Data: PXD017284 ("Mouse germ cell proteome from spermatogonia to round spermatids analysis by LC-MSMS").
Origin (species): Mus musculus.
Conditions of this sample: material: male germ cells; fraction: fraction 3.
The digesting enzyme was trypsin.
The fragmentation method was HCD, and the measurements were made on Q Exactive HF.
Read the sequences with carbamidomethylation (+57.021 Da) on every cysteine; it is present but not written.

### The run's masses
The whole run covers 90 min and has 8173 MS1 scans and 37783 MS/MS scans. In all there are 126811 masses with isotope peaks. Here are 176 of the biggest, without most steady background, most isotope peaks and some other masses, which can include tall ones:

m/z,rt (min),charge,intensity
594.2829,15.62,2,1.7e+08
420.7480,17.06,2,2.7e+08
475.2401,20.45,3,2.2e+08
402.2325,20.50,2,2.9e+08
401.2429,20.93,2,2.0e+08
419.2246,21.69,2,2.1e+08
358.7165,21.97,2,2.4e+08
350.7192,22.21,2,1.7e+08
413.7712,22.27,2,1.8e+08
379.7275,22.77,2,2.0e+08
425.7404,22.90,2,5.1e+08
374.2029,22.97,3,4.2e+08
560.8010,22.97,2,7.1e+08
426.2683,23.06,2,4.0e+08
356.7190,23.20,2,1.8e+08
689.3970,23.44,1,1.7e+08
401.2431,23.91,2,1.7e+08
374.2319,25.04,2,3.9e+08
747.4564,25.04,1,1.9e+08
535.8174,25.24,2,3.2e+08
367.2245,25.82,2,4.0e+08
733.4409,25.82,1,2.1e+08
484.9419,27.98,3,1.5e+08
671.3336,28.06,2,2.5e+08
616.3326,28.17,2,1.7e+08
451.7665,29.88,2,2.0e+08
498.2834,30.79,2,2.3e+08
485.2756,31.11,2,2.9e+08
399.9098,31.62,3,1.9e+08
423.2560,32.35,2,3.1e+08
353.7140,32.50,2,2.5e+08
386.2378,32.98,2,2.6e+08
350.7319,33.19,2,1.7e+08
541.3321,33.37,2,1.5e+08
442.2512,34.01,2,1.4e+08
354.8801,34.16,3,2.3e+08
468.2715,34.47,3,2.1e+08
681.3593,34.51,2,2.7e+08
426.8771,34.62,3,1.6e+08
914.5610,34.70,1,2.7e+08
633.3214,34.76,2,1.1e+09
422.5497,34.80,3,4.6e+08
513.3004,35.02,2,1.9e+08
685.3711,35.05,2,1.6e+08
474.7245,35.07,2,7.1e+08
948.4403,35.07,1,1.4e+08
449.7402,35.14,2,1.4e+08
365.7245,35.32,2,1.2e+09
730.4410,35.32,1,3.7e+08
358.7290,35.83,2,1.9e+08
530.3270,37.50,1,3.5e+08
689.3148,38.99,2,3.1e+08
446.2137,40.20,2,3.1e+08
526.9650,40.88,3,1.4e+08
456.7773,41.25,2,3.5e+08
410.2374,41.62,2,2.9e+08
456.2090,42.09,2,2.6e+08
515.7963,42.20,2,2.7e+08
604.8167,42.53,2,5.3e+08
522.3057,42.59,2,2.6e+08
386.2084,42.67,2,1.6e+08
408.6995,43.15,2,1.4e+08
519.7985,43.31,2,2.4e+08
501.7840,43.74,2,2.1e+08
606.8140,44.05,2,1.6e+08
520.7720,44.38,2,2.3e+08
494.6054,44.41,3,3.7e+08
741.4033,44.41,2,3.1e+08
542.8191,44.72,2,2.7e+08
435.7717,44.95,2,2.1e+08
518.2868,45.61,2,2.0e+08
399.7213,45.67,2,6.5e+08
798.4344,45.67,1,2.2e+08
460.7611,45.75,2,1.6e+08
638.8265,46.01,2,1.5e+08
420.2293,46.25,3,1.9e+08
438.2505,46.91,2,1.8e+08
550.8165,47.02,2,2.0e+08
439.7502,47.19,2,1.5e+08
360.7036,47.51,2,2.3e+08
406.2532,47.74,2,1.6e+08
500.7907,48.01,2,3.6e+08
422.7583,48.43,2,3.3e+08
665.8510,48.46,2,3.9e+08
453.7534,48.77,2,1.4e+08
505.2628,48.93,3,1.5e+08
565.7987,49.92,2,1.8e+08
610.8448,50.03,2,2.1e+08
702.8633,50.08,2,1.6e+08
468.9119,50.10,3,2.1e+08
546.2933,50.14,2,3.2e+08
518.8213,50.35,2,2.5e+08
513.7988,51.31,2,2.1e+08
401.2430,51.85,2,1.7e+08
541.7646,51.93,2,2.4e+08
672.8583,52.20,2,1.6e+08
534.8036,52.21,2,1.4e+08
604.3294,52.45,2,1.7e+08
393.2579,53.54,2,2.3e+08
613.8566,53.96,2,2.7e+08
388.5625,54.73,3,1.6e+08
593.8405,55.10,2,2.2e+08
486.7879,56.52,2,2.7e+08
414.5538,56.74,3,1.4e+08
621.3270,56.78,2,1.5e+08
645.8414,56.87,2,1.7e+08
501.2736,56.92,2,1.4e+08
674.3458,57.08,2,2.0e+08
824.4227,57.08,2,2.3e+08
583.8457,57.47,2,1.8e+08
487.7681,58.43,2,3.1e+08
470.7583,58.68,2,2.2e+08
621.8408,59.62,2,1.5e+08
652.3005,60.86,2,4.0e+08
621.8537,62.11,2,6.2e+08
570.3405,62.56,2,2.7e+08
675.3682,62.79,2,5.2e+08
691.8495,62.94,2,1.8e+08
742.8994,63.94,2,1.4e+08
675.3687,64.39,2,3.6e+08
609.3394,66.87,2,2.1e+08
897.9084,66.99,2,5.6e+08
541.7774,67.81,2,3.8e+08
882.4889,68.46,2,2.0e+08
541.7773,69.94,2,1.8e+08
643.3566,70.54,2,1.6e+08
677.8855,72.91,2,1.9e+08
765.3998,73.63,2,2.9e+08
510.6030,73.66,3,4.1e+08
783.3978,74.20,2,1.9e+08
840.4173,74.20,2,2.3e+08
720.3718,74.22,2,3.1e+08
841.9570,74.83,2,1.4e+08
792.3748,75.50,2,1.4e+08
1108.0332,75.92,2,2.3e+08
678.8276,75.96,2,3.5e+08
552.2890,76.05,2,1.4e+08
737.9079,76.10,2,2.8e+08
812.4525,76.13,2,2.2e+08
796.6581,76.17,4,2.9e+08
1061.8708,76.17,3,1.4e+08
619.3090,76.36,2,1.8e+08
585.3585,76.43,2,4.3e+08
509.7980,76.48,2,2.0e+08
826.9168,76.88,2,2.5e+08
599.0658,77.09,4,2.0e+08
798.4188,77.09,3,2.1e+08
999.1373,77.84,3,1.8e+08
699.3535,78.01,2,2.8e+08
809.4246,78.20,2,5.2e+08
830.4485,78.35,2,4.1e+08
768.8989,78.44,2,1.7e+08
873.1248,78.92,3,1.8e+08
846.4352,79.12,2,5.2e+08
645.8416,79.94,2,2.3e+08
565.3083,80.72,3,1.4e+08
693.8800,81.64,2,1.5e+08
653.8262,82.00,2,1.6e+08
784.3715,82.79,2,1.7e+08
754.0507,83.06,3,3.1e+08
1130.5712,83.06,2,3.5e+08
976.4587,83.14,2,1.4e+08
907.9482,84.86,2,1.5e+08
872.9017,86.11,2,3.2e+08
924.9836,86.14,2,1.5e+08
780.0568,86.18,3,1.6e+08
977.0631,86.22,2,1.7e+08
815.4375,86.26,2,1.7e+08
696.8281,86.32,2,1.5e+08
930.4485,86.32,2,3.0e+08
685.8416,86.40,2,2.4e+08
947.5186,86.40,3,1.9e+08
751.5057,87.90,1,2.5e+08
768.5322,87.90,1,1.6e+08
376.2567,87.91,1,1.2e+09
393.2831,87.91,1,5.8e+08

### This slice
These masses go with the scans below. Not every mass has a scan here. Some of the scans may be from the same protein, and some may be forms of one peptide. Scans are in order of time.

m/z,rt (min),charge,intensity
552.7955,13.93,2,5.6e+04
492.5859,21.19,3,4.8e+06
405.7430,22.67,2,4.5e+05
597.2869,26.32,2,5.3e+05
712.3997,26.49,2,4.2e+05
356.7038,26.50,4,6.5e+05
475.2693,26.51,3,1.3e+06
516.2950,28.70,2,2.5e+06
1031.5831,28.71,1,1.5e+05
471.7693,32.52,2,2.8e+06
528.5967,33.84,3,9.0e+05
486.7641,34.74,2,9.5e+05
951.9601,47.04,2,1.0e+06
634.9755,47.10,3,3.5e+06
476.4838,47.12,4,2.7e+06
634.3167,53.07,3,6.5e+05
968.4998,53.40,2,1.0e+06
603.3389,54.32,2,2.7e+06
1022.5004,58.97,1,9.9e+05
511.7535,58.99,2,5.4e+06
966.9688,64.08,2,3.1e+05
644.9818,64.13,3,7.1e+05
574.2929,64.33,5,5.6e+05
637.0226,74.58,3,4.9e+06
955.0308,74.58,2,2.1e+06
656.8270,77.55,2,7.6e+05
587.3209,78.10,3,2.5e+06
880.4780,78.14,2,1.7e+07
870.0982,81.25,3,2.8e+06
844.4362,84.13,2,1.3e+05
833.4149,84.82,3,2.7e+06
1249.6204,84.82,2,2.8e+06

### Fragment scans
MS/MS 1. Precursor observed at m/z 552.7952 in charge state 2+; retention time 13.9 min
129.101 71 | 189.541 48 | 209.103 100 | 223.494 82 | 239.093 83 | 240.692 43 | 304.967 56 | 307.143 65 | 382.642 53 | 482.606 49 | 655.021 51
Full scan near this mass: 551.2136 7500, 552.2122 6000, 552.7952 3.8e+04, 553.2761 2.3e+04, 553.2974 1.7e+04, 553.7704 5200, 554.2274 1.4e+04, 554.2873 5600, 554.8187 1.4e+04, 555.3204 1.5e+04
Peptide: KVVVWGECK
Estimated probability: 55%
Protein: Elongator complex protein 2 (Elp2, Q91WG4), if the peptide is right
Assignments:
- 129.101: y1-H2O
- 307.143: y2

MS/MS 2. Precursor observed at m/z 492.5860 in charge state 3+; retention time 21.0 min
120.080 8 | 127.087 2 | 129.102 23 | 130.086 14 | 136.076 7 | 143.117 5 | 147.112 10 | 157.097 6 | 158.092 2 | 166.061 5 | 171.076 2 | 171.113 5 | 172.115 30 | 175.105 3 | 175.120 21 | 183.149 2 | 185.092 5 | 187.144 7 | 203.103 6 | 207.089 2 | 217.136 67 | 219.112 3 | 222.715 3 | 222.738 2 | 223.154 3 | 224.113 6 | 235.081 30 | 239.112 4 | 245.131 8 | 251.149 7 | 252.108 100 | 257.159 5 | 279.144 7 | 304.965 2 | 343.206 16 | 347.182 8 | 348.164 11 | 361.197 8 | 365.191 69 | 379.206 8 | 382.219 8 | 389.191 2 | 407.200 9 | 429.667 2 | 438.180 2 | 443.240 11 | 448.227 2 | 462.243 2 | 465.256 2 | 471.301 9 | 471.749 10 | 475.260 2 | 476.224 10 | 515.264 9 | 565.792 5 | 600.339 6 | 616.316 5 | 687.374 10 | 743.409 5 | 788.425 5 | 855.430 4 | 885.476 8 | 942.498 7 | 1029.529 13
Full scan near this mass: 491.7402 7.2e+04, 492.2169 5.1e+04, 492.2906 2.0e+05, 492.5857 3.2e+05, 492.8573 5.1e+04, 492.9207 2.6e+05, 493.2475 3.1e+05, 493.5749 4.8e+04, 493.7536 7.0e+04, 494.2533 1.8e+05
Peptide: MITTSGPTSEKPAR
Estimated probability: 99%
Protein: Mitogen-activated protein kinase kinase kinase 7 (Map3k7, Q62073)
Assignments:
- 158.092: y1-NH3
- 175.120: y1
- 217.136: a2
- 245.131: b2
- 343.206: y3
- 443.240: y8(2+)
- 471.301: y4
- 471.749: y9(2+)
- 515.264: y10(2+)
- 565.792: y11(2+)
- 600.339: y5
- 616.316: y12(2+)
- 687.374: y6
- 788.425: y7
- 885.476: y8
- 942.498: y9
- 1029.529: y10

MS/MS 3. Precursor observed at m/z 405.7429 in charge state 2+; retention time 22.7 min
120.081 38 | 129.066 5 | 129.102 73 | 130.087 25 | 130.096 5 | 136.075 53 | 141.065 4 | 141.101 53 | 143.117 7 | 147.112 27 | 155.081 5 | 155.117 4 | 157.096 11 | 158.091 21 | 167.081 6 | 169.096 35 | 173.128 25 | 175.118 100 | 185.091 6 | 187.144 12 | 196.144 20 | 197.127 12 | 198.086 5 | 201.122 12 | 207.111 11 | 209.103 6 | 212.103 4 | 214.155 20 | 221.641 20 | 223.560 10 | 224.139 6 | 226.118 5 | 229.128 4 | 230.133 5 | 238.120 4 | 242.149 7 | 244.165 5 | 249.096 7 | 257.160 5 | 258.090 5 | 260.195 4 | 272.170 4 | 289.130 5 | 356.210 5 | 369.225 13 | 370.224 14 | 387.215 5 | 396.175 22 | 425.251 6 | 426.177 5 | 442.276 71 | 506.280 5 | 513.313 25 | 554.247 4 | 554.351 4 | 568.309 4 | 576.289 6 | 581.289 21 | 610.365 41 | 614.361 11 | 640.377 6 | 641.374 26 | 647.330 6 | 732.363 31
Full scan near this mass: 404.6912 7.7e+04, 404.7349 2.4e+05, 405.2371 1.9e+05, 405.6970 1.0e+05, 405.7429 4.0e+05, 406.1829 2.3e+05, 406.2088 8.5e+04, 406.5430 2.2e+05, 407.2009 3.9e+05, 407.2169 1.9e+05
Peptide: LSPAPAVR
Estimated probability: 90%
Protein: Testis-specific Y-encoded-like protein 5 (Tspyl5, Q69ZB3)
Assignments:
- 158.091: y1-NH3
- 173.128: a2
- 175.118: y1
- 201.122: b2
- 221.641: y4(2+)
- 257.160: y5(2+)
- 425.251: y4-NH3
- 442.276: y4
- 513.313: y5
- 610.365: y6

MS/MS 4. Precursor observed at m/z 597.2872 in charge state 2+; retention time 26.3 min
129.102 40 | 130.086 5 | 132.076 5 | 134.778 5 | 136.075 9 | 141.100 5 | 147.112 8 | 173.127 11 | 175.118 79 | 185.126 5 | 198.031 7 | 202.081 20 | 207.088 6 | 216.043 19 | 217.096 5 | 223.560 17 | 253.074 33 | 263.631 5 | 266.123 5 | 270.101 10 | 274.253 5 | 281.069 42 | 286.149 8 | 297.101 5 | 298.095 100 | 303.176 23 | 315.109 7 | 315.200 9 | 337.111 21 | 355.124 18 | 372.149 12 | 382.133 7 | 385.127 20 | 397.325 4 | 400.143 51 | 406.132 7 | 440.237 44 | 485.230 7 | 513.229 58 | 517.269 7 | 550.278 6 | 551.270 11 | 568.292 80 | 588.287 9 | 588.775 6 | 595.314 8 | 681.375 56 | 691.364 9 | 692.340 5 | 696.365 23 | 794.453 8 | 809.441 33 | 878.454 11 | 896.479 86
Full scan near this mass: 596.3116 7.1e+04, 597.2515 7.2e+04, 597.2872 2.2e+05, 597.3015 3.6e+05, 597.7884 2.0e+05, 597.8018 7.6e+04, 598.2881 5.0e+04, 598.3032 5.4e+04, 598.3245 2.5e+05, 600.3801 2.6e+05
Peptide: CHSLTASYVR
Estimated probability: 99%
Protein: General transcription and DNA repair factor IIH helicase subunit XPD (Ercc2, O08811)
Assignments:
- 136.075: imm. Y
- 175.118: y1
- 270.101: a2
- 298.095: b2
- 385.127: b3
- 440.237: y8-NH3(2+)
- 517.269: y9(2+)
- 588.287: p-H2O(2+)
- 588.775: p-NH3(2+)
- 595.314: y5
- 696.365: y6
- 809.441: y7
- 878.454: y8-H2O
- 896.479: y8

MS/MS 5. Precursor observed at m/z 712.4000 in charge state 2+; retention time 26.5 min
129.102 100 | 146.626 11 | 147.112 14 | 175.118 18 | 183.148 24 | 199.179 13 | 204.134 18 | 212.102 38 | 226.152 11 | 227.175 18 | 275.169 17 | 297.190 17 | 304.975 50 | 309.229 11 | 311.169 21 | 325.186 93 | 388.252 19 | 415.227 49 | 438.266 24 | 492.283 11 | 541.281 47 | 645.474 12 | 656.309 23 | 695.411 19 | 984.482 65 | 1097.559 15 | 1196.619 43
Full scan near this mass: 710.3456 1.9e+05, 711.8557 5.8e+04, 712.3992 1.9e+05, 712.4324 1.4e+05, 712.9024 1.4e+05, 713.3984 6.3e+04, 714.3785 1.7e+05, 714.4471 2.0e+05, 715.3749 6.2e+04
Peptide: KVVITNLN(deam)GHTAR
Estimated probability: 99%
Protein: Elongator complex protein 2 (Elp2, Q91WG4)
Assignments:
- 175.118: y1
- 309.229: b3-H2O
- 541.281: y5
- 656.309: y6
- 984.482: y9
- 1097.559: y10

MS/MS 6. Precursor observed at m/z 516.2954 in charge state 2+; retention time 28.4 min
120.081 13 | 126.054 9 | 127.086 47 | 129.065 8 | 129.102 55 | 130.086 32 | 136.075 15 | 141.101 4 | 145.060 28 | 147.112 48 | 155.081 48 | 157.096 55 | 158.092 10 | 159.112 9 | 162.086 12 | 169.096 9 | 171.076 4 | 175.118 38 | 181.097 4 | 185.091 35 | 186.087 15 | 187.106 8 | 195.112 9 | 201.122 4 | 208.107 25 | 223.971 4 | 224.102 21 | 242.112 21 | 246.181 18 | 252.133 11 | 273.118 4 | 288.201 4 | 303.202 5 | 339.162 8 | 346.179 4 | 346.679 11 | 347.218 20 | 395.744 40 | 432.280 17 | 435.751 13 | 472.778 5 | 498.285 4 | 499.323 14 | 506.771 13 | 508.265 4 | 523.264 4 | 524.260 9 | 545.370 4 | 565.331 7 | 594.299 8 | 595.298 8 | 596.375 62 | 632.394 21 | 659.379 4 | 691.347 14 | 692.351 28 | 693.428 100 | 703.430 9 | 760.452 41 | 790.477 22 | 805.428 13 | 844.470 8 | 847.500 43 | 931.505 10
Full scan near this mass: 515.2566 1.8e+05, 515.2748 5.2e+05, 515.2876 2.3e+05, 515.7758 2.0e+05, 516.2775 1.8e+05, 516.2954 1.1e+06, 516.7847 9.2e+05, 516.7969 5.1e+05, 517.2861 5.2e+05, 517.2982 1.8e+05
Peptide: SPGPPPPVGVK
Estimated probability: 99%
Protein: Probable E3 ubiquitin-protein ligase IRF2BPL (Irf2bpl, Q8K3X4)
Assignments:
- 127.086: int. PG-CO
- 129.102: y1-H2O
- 130.086: y1-NH3
- 147.112: y1
- 155.081: int. PG
- 157.096: a2
- 185.091: b2
- 195.112: int. PP
- 224.102: b3-H2O
- 242.112: b3
- 246.181: y2
- 252.133: int. PGP
- 303.202: y3
- 339.162: b4
- 347.218: y7(2+)
- 395.744: y8(2+)
- 472.778: y10(2+)
- 499.323: y5
- 596.375: y6
- 693.428: y7
- 790.477: y8
- 847.500: y9
Another precursor seems to contribute: SGQGASLSVVK/2 at m/z 516.78, with b2 145.060, b3 273.118, y4 432.280, y6 632.394, y7 703.430, y8 760.452

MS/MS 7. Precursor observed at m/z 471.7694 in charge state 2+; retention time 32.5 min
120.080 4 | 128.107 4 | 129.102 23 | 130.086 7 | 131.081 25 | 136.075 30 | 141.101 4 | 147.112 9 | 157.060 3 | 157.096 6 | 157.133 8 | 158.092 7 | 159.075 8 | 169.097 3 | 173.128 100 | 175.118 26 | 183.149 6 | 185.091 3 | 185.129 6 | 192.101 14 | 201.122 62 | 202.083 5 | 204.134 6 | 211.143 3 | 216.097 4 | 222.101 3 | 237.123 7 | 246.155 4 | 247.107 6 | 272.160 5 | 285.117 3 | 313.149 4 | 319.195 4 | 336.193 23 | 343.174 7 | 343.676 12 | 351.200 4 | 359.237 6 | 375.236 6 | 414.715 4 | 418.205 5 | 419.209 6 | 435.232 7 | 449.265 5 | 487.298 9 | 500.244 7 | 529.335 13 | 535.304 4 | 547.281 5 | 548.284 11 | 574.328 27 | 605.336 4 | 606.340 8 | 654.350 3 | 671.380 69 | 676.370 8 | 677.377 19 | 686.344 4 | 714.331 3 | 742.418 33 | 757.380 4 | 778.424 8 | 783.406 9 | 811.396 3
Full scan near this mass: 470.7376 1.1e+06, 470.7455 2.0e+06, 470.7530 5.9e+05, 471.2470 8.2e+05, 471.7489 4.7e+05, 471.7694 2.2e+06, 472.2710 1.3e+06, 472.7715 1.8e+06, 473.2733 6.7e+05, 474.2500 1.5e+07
Peptide: SLAPSQLAR
Estimated probability: 99%
Protein: DNA repair and recombination protein RAD54-like (Rad54l, P70270)
Assignments:
- 141.101: int. AP-CO
- 157.096: int. PS-CO
- 157.133: int. LA-CO
- 158.092: y1-NH3
- 169.097: int. AP
- 173.128: a2
- 175.118: y1
- 185.091: int. PS
- 185.129: int. LA
- 201.122: b2
- 216.097: int. SQ
- 246.155: y2
- 272.160: b3
- 313.149: int. PSQ
- 336.193: y6(2+)
- 351.200: b4-H2O
- 359.237: y3
- 487.298: y4
- 574.328: y5
- 654.350: y6-NH3
- 671.380: y6
- 742.418: y7

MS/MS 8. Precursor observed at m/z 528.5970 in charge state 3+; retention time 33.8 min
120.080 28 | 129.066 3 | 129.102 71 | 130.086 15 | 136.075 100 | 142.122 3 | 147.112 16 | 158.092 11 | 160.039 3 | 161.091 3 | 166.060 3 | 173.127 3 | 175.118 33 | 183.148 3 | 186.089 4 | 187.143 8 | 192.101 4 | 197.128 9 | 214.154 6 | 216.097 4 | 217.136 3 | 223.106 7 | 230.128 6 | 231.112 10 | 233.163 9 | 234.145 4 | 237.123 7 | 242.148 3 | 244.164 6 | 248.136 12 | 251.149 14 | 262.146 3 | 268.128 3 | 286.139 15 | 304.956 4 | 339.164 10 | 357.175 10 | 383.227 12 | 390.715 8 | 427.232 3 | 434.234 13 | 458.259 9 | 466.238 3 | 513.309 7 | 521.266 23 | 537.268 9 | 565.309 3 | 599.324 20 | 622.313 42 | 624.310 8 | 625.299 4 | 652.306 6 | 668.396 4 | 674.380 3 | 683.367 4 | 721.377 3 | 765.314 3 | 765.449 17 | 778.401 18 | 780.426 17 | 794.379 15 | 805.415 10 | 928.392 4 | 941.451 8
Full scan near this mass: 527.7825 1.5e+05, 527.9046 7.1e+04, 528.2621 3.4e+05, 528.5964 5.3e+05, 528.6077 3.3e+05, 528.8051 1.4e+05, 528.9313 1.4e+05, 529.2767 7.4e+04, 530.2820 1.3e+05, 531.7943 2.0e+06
Peptide: QLNAQSYGVTSSTAR picked at isotope +1
Estimated probability: 99%
Protein: Nuclear pore complex protein Nup153 (Nup153, E9Q3G8)
Assignments:
- 136.075: imm. Y
- 158.092: y1-NH3
- 175.118: y1
- 214.154: a2
- 216.097: int. QS
- 242.148: b2
- 339.164: b3-NH3
- 427.232: b4
- 434.234: y4
- 521.266: y5
- 537.268: b5-H2O
- 622.313: y6
- 624.310: b6-H2O
- 625.299: b6-NH3
- 721.377: y7
- 778.401: y8
- 941.451: y9

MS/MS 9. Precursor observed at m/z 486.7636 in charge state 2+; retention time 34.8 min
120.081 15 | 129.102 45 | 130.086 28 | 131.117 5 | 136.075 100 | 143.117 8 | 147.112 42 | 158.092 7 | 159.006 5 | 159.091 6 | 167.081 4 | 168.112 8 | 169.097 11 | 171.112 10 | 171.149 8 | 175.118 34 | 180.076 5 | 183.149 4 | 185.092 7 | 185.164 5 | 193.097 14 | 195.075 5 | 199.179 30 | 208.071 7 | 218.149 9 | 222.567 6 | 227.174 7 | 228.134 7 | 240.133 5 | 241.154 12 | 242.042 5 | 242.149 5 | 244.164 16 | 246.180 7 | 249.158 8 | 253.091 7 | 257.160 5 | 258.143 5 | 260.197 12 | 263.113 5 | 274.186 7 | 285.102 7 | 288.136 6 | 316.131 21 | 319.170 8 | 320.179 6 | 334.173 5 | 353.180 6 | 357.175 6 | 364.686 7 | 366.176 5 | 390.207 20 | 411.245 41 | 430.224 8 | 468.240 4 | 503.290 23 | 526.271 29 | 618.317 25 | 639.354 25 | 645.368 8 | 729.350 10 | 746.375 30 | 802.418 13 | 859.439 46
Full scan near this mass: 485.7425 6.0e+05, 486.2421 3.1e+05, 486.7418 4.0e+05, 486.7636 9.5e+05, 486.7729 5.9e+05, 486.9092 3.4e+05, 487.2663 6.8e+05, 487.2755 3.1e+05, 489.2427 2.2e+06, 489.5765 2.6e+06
Peptide: LGYLN(deam)HVR
Estimated probability: 99%
Protein: CDK-activating kinase assembly factor MAT1 (Mnat1, P51949)
Assignments:
- 136.075: imm. Y
- 143.117: a2
- 158.092: y1-NH3
- 171.112: b2
- 175.118: y1
- 257.160: y2-NH3
- 274.186: y2
- 320.179: y5(2+)
- 334.173: b3
- 366.176: int. LN(deam)H
- 411.245: y3
- 430.224: y7(2+)
- 526.271: y4
- 639.354: y5
- 802.418: y6
- 859.439: y7

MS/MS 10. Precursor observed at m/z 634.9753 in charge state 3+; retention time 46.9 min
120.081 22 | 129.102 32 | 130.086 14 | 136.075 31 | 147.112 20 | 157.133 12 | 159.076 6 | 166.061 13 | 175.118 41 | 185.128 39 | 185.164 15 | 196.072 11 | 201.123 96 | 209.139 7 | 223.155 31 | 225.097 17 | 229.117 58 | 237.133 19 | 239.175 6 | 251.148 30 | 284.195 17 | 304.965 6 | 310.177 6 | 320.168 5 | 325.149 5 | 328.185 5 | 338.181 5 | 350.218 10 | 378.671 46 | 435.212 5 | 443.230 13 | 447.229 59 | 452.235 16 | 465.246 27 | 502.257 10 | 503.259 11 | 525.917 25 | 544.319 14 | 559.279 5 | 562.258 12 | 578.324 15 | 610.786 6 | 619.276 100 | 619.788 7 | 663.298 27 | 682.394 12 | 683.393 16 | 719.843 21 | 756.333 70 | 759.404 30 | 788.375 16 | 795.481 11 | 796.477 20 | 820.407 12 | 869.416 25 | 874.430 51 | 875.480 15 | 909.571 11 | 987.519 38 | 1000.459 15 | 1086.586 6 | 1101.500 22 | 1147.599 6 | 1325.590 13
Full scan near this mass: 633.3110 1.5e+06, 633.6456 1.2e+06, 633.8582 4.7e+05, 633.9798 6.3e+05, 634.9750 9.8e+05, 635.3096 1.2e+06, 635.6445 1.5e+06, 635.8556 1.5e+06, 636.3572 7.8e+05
Peptide: DLVHLSHTMLHGDGTNR
Estimated probability: 99%
Protein: Carnitine O-palmitoyltransferase 2, mitochondrial (Cpt2, P52825)
Assignments:
- 159.076: int. GT
- 175.118: y1
- 201.123: a2
- 209.139: int. VH-CO
- 223.155: int. HL-CO
- 225.097: int. SH
- 229.117: b2
- 237.133: int. VH
- 251.148: int. HL
- 310.177: b3-H2O
- 320.168: int. HLS-H2O
- 328.185: b3
- 338.181: int. HLS
- 350.218: int. LVH
- 378.671: y7(2+)
- 435.212: y8(2+)
- 443.230: b8-H2O(2+)
- 447.229: y4
- 452.235: b8(2+)
- 465.246: b4
- 525.917: y14(3+)
- 562.258: y5
- 578.324: b5
- 610.786: y11-H2O(2+)
- 619.276: y6
- 619.788: y11(2+)
- 663.298: y12(2+)
- 719.843: y13(2+)
- 756.333: y7
- 788.375: y14(2+)
- 869.416: y8
- 1000.459: y9
- 1101.500: y10
- 1147.599: b10
- 1325.590: y12
Another precursor seems to contribute: LAVLDSQAGQIR/2 at m/z 635.86, with b2 185.128, b3 284.195, y5 544.319, y7 759.404, y8 874.430, y9 987.519, y10 1086.586

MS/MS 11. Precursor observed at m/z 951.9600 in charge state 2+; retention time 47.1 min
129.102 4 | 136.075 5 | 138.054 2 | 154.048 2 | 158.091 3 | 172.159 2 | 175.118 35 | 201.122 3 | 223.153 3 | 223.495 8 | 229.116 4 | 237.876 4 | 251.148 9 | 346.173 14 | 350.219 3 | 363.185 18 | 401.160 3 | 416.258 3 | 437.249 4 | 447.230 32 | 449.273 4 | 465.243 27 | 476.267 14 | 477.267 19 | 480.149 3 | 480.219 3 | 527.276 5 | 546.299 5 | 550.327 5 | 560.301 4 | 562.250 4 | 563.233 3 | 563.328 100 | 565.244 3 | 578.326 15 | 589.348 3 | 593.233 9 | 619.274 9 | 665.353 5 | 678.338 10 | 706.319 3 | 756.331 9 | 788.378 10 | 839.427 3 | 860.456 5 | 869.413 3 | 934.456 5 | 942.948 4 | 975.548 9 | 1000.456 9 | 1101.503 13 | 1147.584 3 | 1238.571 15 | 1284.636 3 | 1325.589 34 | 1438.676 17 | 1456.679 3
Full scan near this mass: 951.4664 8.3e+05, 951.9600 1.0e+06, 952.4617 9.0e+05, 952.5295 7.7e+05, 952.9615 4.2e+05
The same neutral mass as scan 10, at another charge and at about the same time. Shared peaks include that scan's y5, y6, y7, y8, y9, y10, y12 and y14(2+).
Peptide: DLVHLSHTMLHGDGTNR
Estimated probability: 99%
Protein: Carnitine O-palmitoyltransferase 2, mitochondrial (Cpt2, P52825)
Assignments:
- 158.091: y1-NH3
- 175.118: y1
- 201.122: a2
- 223.153: int. HL-CO
- 229.116: b2
- 251.148: int. HL
- 350.219: int. LVH
- 437.249: a4
- 447.230: y4
- 465.243: b4
- 550.327: a5
- 562.250: y5
- 578.326: b5
- 619.274: y6
- 665.353: b6
- 756.331: y7
- 788.378: y14(2+)
- 869.413: y8
- 942.948: p-H2O(2+)
- 1000.456: y9
- 1101.503: y10
- 1147.584: b10
- 1238.571: y11
- 1284.636: b11
- 1325.589: y12
- 1438.676: y13
- 1456.679: b13

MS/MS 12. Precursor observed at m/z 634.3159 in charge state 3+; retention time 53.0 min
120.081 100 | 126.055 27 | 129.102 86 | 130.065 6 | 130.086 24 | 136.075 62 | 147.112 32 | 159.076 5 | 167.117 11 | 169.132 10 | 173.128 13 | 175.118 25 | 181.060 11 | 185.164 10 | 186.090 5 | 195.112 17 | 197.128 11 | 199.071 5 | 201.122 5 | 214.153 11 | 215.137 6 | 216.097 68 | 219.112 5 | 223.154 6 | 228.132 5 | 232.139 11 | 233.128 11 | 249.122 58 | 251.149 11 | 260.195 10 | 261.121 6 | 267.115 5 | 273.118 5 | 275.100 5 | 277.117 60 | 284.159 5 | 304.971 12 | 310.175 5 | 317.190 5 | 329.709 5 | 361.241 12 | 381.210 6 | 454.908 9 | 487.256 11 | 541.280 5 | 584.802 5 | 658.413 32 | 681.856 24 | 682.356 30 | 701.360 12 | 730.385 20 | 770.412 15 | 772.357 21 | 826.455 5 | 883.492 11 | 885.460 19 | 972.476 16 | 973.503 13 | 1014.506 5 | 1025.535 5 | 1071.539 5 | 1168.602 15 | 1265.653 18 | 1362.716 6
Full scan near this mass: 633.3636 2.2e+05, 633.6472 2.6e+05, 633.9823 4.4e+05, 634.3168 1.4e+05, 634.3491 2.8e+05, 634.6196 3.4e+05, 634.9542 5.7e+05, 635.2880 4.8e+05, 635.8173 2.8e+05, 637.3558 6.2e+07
Peptide: FEYPPPPVSLGSSSHAAR picked at isotope +2
Estimated probability: 99%
Protein: Probable E3 ubiquitin-protein ligase IRF2BPL (Irf2bpl, Q8K3X4)
Assignments:
- 120.081: imm. F
- 136.075: imm. Y
- 167.117: int. PP-CO
- 169.132: int. PV-CO
- 173.128: int. SL-CO
- 175.118: y1
- 195.112: int. PP
- 197.128: int. PV
- 201.122: int. SL
- 219.112: y4-NH3(2+)
- 233.128: int. YP-CO
- 249.122: a2
- 261.121: int. YP
- 277.117: b2
- 284.159: int. PVS
- 317.190: y3
- 381.210: int. PPVS
- 487.256: y15(3+)
- 541.280: y5
- 584.802: y12(2+)
- 681.856: y14(2+)
- 682.356: y14(2+) M+1
- 730.385: y15(2+)
- 772.357: y8
- 885.460: y9
- 972.476: y10
- 1014.506: b9
- 1071.539: y11
- 1168.602: y12
- 1265.653: y13
- 1362.716: y14

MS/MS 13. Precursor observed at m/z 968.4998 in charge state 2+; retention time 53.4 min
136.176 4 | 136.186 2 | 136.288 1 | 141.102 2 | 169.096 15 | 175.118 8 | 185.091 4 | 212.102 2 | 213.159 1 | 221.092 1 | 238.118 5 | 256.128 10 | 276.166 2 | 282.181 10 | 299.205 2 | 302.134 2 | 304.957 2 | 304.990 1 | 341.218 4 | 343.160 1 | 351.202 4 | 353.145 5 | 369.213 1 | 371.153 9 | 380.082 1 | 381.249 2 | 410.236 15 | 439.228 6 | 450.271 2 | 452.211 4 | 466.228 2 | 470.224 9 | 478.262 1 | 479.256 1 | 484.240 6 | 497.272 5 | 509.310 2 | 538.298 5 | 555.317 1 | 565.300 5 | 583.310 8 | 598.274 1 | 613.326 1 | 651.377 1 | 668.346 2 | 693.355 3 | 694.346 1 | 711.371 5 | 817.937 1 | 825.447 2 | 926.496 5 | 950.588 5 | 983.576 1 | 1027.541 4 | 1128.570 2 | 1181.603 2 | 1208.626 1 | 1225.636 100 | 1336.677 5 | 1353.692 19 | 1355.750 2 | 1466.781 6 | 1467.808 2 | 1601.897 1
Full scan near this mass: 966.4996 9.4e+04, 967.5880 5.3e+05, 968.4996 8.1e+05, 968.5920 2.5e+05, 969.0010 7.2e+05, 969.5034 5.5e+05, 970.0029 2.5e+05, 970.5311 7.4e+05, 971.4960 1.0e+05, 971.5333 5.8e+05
Peptide: VDSPALQPTTTSSIVYTR
Estimated probability: 99%
Protein: Nuclear pore complex protein Nup153 (Nup153, E9Q3G8)
Assignments:
- 141.102: int. PA-CO
- 169.096: int. PA
- 175.118: y1
- 185.091: int. SP
- 213.159: int. IV
- 238.118: int. SPA-H2O
- 256.128: int. SPA
- 276.166: y2
- 282.181: int. PAL
- 302.134: b3
- 369.213: int. SPAL
- 371.153: int. DSPA
- 410.236: int. PALQ
- 439.228: y3
- 452.211: b5-H2O
- 470.224: b5
- 538.298: y4
- 555.317: a6
- 565.300: b6-H2O
- 583.310: b6
- 613.326: y11(2+)
- 651.377: y5
- 668.346: y12-H2O(2+)
- 693.355: b7-H2O
- 694.346: b7-NH3
- 711.371: b7
- 817.937: y15(2+)
- 825.447: y7
- 926.496: y8
- 1027.541: y9
- 1128.570: y10
- 1208.626: y11-NH3
- 1225.636: y11
- 1336.677: y12-NH3
- 1353.692: y12
- 1466.781: y13

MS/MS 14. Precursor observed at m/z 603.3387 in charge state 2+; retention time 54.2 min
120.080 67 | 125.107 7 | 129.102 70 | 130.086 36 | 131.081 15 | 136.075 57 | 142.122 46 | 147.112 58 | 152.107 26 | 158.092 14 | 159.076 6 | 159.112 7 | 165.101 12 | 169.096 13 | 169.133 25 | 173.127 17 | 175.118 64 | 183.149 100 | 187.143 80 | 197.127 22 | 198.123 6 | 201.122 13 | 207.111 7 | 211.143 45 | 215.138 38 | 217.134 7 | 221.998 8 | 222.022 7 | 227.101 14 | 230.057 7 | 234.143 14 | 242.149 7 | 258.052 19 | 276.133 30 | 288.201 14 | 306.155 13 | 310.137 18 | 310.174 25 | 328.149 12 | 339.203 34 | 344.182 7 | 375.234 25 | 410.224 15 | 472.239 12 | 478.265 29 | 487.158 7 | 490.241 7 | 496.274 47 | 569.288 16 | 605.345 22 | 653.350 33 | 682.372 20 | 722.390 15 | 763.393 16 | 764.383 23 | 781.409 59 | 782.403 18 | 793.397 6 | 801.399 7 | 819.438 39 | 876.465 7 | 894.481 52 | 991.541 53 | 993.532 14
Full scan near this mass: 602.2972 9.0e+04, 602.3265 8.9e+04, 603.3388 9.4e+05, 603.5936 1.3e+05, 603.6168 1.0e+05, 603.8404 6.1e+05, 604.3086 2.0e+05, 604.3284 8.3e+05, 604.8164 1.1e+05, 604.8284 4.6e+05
Peptide: LTPLQTELYK
Estimated probability: 99%
Protein: DNA repair and recombination protein RAD54-like (Rad54l, P70270)
Assignments:
- 129.102: y1-H2O
- 130.086: y1-NH3
- 136.075: imm. Y
- 147.112: y1
- 187.143: a2
- 197.127: b2-H2O
- 215.138: b2
- 310.174: y2
- 339.203: int. PLQ
- 344.182: int. TEL
- 472.239: int. LQTE
- 496.274: y8(2+)
- 569.288: int. PLQTE
- 653.350: y5
- 682.372: int. PLQTEL
- 763.393: y6-H2O
- 764.383: y6-NH3
- 781.409: y6
- 894.481: y7
- 991.541: y8

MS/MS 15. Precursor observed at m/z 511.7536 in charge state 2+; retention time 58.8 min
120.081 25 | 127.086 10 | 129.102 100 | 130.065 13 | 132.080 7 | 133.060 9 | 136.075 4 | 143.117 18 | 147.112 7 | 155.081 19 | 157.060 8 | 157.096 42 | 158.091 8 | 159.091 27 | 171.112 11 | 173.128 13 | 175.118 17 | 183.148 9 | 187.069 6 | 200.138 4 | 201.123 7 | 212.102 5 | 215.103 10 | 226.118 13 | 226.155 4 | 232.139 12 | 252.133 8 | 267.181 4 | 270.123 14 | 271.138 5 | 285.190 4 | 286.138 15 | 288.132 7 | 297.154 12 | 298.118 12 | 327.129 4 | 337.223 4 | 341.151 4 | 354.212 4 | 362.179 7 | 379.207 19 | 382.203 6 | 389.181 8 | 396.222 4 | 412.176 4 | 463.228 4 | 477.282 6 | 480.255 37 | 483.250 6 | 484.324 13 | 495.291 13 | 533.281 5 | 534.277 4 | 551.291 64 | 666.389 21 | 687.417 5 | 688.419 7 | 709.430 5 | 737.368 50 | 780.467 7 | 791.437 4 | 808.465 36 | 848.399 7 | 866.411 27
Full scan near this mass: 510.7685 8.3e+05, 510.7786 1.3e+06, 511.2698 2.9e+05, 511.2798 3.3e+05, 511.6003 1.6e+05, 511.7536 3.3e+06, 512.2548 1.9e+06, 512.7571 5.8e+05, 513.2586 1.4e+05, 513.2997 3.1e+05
Peptide: GVEWATFGR
Estimated probability: 99%
Protein: Elongator complex protein 2 (Elp2, Q91WG4)
Assignments:
- 120.081: imm. F
- 129.102: a2
- 157.096: b2
- 158.091: y1-NH3
- 159.091: imm. W
- 175.118: y1
- 232.139: y2
- 286.138: b3
- 362.179: y3-NH3
- 379.207: y3
- 463.228: y4-NH3
- 480.255: y4
- 533.281: y5-H2O
- 551.291: y5
- 737.368: y6
- 866.411: y7

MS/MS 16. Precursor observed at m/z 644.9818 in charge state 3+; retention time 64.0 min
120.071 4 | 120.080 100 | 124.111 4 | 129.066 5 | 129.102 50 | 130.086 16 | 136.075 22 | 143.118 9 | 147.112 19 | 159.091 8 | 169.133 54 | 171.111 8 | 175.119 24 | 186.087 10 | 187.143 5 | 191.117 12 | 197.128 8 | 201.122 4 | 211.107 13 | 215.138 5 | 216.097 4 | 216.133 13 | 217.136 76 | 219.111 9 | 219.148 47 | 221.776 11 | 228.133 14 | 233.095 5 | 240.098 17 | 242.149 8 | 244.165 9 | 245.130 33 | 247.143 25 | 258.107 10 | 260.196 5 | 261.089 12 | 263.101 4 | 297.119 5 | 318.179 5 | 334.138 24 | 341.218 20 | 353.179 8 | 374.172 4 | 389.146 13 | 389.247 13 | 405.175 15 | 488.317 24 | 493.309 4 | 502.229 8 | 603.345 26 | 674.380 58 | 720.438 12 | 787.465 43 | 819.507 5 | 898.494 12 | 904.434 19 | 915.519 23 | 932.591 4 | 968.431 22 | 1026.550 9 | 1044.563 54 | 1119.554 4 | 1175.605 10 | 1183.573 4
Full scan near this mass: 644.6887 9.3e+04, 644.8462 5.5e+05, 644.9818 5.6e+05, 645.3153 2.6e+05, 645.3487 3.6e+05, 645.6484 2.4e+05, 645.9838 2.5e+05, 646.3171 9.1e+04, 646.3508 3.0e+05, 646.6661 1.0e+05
Peptide: VFAFDAVSKPGM(ox)DYELK
Estimated probability: 90%
Protein: Probable E3 ubiquitin-protein ligase IRF2BPL (Irf2bpl, Q8K3X4)
Assignments:
- 120.080: imm. F
- 129.102: y1-H2O
- 130.086: y1-NH3
- 136.075: imm. Y
- 147.112: y1
- 219.148: a2
- 247.143: b2
- 260.196: y2
- 318.179: b3
- 334.138: int. AFD
- 405.175: int. AFDA
- 904.434: y8-CH4SO
- 968.431: y8
Another precursor seems to contribute: IMEQLADVTLR/2 at m/z 644.85, with y1 175.119, b2 245.130, b3 374.172, y3 389.247, y4 488.317, b4 502.229, y5 603.345, y6 674.380, y7 787.465, y8 915.519, y9 1044.563, y10 1175.605

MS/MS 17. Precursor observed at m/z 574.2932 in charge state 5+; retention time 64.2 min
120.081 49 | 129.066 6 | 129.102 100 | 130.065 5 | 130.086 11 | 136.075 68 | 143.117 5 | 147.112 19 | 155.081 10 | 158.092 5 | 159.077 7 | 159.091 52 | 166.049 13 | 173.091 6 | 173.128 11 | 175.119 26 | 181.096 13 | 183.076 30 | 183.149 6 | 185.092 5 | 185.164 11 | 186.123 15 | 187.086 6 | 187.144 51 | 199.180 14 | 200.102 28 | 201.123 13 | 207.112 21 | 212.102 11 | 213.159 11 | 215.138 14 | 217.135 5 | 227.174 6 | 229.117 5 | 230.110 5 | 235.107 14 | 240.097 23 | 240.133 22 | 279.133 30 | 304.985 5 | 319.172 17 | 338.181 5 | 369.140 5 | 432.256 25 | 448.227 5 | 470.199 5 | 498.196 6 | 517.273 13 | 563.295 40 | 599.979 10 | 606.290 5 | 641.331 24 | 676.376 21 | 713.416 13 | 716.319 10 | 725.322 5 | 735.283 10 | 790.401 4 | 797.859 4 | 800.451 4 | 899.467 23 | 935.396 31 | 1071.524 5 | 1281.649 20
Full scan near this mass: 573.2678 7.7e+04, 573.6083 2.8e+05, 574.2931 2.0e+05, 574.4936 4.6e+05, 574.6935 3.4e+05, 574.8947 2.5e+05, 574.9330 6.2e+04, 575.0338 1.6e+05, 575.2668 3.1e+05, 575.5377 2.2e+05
Peptide: AQQEAWVEKPSFGKPLEEHLMISGR
Estimated probability: 90%
Protein: Rho GTPase-activating protein 44 (Arhgap44, Q5SSM3)
Assignments:
- 120.081: imm. F
- 158.092: y1-NH3
- 159.091: imm. W
- 175.119: y1
- 183.076: b2-NH3
- 200.102: b2
- 319.172: y3
- 432.256: y4
- 517.273: int. PSFGK
- 563.295: y5
- 599.979: y16(3+)
- 606.290: int. PLEEH
- 641.331: y11(2+)
- 676.376: y6
- 899.467: y16(2+)
- 1071.524: y9
- 1281.649: y11

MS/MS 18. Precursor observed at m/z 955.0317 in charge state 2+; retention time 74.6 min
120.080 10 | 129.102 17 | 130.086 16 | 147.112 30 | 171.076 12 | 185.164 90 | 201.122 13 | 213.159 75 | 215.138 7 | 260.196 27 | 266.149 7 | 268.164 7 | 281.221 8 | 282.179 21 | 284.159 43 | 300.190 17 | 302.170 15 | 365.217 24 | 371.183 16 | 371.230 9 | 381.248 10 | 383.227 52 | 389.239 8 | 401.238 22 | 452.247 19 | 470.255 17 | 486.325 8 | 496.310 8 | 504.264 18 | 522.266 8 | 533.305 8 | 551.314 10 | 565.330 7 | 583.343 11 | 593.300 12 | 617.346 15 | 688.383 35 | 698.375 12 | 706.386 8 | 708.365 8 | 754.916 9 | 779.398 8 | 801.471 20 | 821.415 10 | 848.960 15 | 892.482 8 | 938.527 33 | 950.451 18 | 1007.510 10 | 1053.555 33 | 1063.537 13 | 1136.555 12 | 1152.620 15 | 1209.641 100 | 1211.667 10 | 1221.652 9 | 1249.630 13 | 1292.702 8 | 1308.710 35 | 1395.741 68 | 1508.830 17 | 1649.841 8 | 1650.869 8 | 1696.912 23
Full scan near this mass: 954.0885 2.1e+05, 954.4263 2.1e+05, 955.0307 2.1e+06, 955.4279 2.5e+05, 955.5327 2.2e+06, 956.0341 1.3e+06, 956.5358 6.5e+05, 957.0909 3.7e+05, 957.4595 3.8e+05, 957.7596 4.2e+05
Peptide: VISTLSVGVDHLALDEIK
Estimated probability: 99%
Protein: Glyoxylate reductase/hydroxypyruvate reductase (Grhpr, Q91Z53)
Assignments:
- 129.102: y1-H2O
- 130.086: y1-NH3
- 147.112: y1
- 185.164: a2
- 201.122: int. IS
- 213.159: b2
- 215.138: int. TL
- 260.196: y2
- 282.179: b3-H2O
- 284.159: int. IST-H2O
- 300.190: b3
- 302.170: int. IST
- 371.230: y3-H2O
- 383.227: b4-H2O
- 389.239: y3
- 401.238: b4
- 496.310: b5-H2O
- 504.264: y4
- 583.343: b6-H2O
- 617.346: y5
- 688.383: y6
- 698.375: y13(2+)
- 754.916: y14(2+)
- 801.471: y7
- 848.960: y16(2+)
- 938.527: y8
- 1053.555: y9
- 1152.620: y10
- 1209.641: y11
- 1308.710: y12
- 1395.741: y13
- 1508.830: y14
- 1696.912: y16

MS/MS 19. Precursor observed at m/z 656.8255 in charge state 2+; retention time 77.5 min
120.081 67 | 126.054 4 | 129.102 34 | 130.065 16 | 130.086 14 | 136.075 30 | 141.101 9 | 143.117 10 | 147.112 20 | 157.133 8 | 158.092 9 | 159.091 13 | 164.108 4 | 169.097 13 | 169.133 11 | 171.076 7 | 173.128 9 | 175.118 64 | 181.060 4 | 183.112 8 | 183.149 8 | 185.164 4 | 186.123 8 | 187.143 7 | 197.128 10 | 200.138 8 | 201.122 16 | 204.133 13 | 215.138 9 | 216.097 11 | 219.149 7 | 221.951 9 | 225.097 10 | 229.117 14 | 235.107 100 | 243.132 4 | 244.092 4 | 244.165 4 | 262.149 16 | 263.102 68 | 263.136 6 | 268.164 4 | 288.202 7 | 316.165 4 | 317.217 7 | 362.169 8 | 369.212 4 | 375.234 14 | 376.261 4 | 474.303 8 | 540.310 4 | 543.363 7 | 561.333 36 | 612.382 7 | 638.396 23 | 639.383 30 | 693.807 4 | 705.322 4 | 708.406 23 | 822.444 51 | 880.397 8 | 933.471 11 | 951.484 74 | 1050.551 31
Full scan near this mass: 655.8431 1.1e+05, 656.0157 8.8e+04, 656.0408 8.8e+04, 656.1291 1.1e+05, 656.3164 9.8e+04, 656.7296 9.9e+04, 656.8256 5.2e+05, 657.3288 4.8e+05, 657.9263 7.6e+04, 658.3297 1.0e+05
Peptide: N(deam)FVENFSVISR
Estimated probability: 98%
Protein: Elongator complex protein 2 (Elp2, Q91WG4)
Assignments:
- 120.081: imm. F
- 158.092: y1-NH3
- 173.128: int. IS-CO
- 175.118: y1
- 183.112: int. IS-H2O
- 201.122: int. IS
- 216.097: int. EN-CO
- 229.117: int. VE
- 235.107: a2
- 244.092: int. EN
- 262.149: y2
- 263.102: b2
- 362.169: b3
- 375.234: y3
- 474.303: y4
- 561.333: y5
- 708.406: y6
- 822.444: y7
- 933.471: y8-H2O
- 951.484: y8
- 1050.551: y9

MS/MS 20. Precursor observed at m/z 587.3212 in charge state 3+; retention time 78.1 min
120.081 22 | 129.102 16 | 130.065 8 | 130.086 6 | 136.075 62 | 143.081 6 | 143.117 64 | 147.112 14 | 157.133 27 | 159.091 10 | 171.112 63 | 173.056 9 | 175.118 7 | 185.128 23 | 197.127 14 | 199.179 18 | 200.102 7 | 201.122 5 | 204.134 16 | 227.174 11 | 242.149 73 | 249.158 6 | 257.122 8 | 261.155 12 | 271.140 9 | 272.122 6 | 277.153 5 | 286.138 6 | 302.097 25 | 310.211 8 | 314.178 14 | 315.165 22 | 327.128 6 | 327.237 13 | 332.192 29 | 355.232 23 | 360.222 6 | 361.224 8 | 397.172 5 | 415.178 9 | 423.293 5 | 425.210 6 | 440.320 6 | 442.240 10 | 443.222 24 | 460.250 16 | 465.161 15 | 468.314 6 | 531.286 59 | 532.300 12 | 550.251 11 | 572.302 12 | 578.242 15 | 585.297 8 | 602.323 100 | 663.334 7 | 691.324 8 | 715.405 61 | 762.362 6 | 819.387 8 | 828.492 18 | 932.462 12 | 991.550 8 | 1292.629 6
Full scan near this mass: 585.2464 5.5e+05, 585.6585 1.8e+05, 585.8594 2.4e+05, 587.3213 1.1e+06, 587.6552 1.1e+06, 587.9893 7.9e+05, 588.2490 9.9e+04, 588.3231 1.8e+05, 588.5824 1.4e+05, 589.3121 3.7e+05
Peptide: GLALLN(deam)GEYLLAAQQGK
Estimated probability: 95%
Protein: WD repeat-containing protein 18 (Wdr18, Q4VBE8)
Assignments:
- 129.102: y1-H2O
- 130.086: y1-NH3
- 136.075: imm. Y
- 143.081: int. AA
- 143.117: a2
- 147.112: y1
- 157.133: int. LA-CO
- 171.112: b2
- 173.056: int. N(deam)G
- 185.128: int. LA
- 199.179: int. LL-CO
- 200.102: int. AQ
- 204.134: y2
- 227.174: int. LL
- 242.149: b3
- 249.158: int. YL-CO
- 257.122: int. QQ
- 271.140: int. AAQ
- 277.153: int. YL
- 286.138: int. LN(deam)G
- 302.097: int. N(deam)GE
- 314.178: y3-H2O
- 315.165: y3-NH3
- 327.237: a4
- 332.192: y3
- 355.232: b4
- 415.178: int. LN(deam)GE
- 440.320: a5
- 442.240: y4-H2O
- 443.222: y4-NH3
- 460.250: y4
- 465.161: int. N(deam)GEY
- 468.314: b5
- 531.286: y5
- 585.297: y6-NH3
- 602.323: y6
- 715.405: y7
- 828.492: y8
- 932.462: b9
- 991.550: y9
- 1292.629: y12

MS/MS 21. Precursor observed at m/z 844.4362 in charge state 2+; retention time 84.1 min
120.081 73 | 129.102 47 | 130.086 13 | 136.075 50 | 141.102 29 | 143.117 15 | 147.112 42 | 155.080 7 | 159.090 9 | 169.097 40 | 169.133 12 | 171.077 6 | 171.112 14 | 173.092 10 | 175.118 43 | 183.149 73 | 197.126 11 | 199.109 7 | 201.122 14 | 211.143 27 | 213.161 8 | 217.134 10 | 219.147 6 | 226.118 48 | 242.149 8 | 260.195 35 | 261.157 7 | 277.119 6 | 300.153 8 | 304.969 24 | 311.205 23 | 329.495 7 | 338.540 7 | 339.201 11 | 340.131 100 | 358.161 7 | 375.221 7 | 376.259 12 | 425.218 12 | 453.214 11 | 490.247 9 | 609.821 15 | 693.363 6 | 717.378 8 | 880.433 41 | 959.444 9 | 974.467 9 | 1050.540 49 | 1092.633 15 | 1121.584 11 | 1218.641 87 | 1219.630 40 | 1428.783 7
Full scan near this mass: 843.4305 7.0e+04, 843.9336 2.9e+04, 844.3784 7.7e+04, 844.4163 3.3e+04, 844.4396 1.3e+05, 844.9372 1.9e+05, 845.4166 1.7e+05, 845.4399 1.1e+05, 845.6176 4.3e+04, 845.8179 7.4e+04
Peptide: QMPLPAGIYNLDDLK
Estimated probability: 99%
Protein: General transcription and DNA repair factor IIH helicase subunit XPD (Ercc2, O08811)
Assignments:
- 129.102: y1-H2O
- 130.086: y1-NH3
- 136.075: imm. Y
- 141.102: int. PA-CO
- 143.117: int. GI-CO
- 147.112: y1
- 169.097: int. PA
- 171.112: int. GI
- 183.149: int. PL-CO
- 211.143: int. PL
- 226.118: int. PAG
- 242.149: int. AGI
- 260.195: y2
- 339.201: int. LPAG
- 340.131: b3-NH3
- 375.221: y3
- 453.214: b4-NH3
- 490.247: y4
- 609.821: y11(2+)
- 717.378: y6
- 880.433: y7
- 1050.540: y9
- 1121.584: y10
- 1218.641: y11
- 1428.783: y13

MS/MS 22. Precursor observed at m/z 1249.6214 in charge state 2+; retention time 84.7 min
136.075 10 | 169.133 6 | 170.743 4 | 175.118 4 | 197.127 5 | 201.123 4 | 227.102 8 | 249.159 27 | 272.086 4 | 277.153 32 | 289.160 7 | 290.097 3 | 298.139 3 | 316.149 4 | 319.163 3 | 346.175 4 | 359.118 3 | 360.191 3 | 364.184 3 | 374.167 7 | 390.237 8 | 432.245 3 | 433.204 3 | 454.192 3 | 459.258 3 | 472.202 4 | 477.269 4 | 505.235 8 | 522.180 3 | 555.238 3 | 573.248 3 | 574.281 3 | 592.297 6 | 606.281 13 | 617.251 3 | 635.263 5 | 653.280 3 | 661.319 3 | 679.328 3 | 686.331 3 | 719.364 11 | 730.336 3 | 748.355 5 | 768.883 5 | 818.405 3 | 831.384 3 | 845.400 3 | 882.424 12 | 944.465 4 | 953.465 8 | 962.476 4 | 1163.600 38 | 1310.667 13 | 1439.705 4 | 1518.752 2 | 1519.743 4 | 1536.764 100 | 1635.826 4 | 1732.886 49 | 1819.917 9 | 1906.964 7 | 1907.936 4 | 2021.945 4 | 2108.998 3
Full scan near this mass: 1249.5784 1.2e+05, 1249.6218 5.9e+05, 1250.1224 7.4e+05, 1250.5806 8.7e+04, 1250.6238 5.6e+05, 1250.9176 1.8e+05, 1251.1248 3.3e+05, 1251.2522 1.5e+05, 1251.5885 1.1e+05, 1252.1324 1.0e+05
Peptide: YILSDSSPVPEFPLAYLTSENR
Estimated probability: 99%
Protein: Carnitine O-palmitoyltransferase 2, mitochondrial (Cpt2, P52825)
Assignments:
- 136.075: imm. Y
- 169.133: int. PV-CO
- 175.118: y1
- 197.127: int. PV
- 201.123: int. LS
- 227.102: int. PE
- 249.159: a2
- 272.086: int. SDS-H2O
- 277.153: b2
- 289.160: y2
- 290.097: int. SDS
- 298.139: int. LSD-H2O
- 316.149: int. LSD
- 374.167: int. PEF
- 390.237: b3
- 459.258: b4-H2O
- 477.269: b4
- 505.235: y4
- 574.281: b5-H2O
- 592.297: b5
- 606.281: y5
- 661.319: b6-H2O
- 679.328: b6
- 719.364: y6
- 748.355: b7-H2O
- 768.883: y13(2+)
- 845.400: b8-H2O
- 882.424: y7
- 944.465: b9-H2O
- 953.465: y8
- 962.476: b9
- 1163.600: y10
- 1310.667: y11
- 1439.705: y12
- 1518.752: y13-H2O
- 1519.743: y13-NH3
- 1536.764: y13
- 1635.826: y14
- 1732.886: y15
- 1819.917: y16
- 1906.964: y17
- 2108.998: y19

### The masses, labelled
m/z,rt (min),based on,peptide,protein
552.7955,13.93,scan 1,KVVVWGECK (uncertain),"Elp2, if the peptide is right"
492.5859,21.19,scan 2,MITTSGPTSEKPAR,Map3k7
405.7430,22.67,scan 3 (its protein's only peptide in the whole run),LSPAPAVR,Tspyl5 (rests on one peptide)
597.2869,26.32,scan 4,CHSLTASYVR,Ercc2
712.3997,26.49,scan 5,KVVITNLN(deam)GHTAR,Elp2
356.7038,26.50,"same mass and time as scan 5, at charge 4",KVVITNLN(deam)GHTAR,Elp2
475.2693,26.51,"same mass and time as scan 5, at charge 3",KVVITNLN(deam)GHTAR,Elp2
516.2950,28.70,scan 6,SPGPPPPVGVK,Irf2bpl
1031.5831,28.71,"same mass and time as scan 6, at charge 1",SPGPPPPVGVK,Irf2bpl
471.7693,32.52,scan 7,SLAPSQLAR,Rad54l
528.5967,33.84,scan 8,QLNAQSYGVTSSTAR picked at isotope +1,Nup153
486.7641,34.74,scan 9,LGYLN(deam)HVR,Mnat1
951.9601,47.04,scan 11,DLVHLSHTMLHGDGTNR,Cpt2
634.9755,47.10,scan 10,DLVHLSHTMLHGDGTNR,Cpt2
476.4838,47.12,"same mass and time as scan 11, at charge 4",DLVHLSHTMLHGDGTNR,Cpt2
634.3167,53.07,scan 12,FEYPPPPVSLGSSSHAAR picked at isotope +2,Irf2bpl
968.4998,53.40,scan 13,VDSPALQPTTTSSIVYTR,Nup153
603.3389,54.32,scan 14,LTPLQTELYK,Rad54l
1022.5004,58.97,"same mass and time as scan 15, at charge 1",GVEWATFGR,Elp2
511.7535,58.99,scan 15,GVEWATFGR,Elp2
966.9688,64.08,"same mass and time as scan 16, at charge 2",VFAFDAVSKPGM(ox)DYELK,Irf2bpl
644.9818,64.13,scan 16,VFAFDAVSKPGM(ox)DYELK,Irf2bpl
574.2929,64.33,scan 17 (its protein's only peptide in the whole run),AQQEAWVEKPSFGKPLEEHLMISGR,Arhgap44 (rests on one peptide)
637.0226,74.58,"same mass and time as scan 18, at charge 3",VISTLSVGVDHLALDEIK,Grhpr
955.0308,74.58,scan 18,VISTLSVGVDHLALDEIK,Grhpr
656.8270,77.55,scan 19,N(deam)FVENFSVISR,Elp2
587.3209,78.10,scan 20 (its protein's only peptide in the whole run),GLALLN(deam)GEYLLAAQQGK,Wdr18 (rests on one peptide)
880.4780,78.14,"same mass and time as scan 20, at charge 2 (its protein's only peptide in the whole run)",GLALLN(deam)GEYLLAAQQGK,Wdr18 (rests on one peptide)
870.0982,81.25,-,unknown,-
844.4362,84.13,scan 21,QMPLPAGIYNLDDLK,Ercc2
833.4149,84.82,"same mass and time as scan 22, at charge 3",YILSDSSPVPEFPLAYLTSENR,Cpt2
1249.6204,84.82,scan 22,YILSDSSPVPEFPLAYLTSENR,Cpt2

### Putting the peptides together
- Scans 4 and 21: 2 peptides of General transcription and DNA repair factor IIH helicase subunit XPD (Ercc2, O08811). These scans cover residues 134-143 and 167-181 of its 760 residues.
- Scans 5, 15 and 19: 3 peptides of Elongator complex protein 2 (Elp2, Q91WG4). These scans cover residues 48-60, 212-220 and 471-481 of its 831 residues. Scan 1 may belong here too.
- Scans 6, 12 and 16: 3 peptides of Probable E3 ubiquitin-protein ligase IRF2BPL (Irf2bpl, Q8K3X4). These scans cover residues 69-79, 151-168 and 381-397 of its 775 residues.
- Scans 7 and 14: 2 peptides of DNA repair and recombination protein RAD54-like (Rad54l, P70270). These scans cover residues 4-12 and 416-425 of its 747 residues.
- Scans 8 and 13: 2 peptides of Nuclear pore complex protein Nup153 (Nup153, E9Q3G8). These scans cover residues 296-310 and 618-635 of its 1462 residues.
- Scans 10, 11 and 22: 2 peptides of Carnitine O-palmitoyltransferase 2, mitochondrial (Cpt2, P52825). These scans cover residues 275-296 and 334-350 of its 658 residues.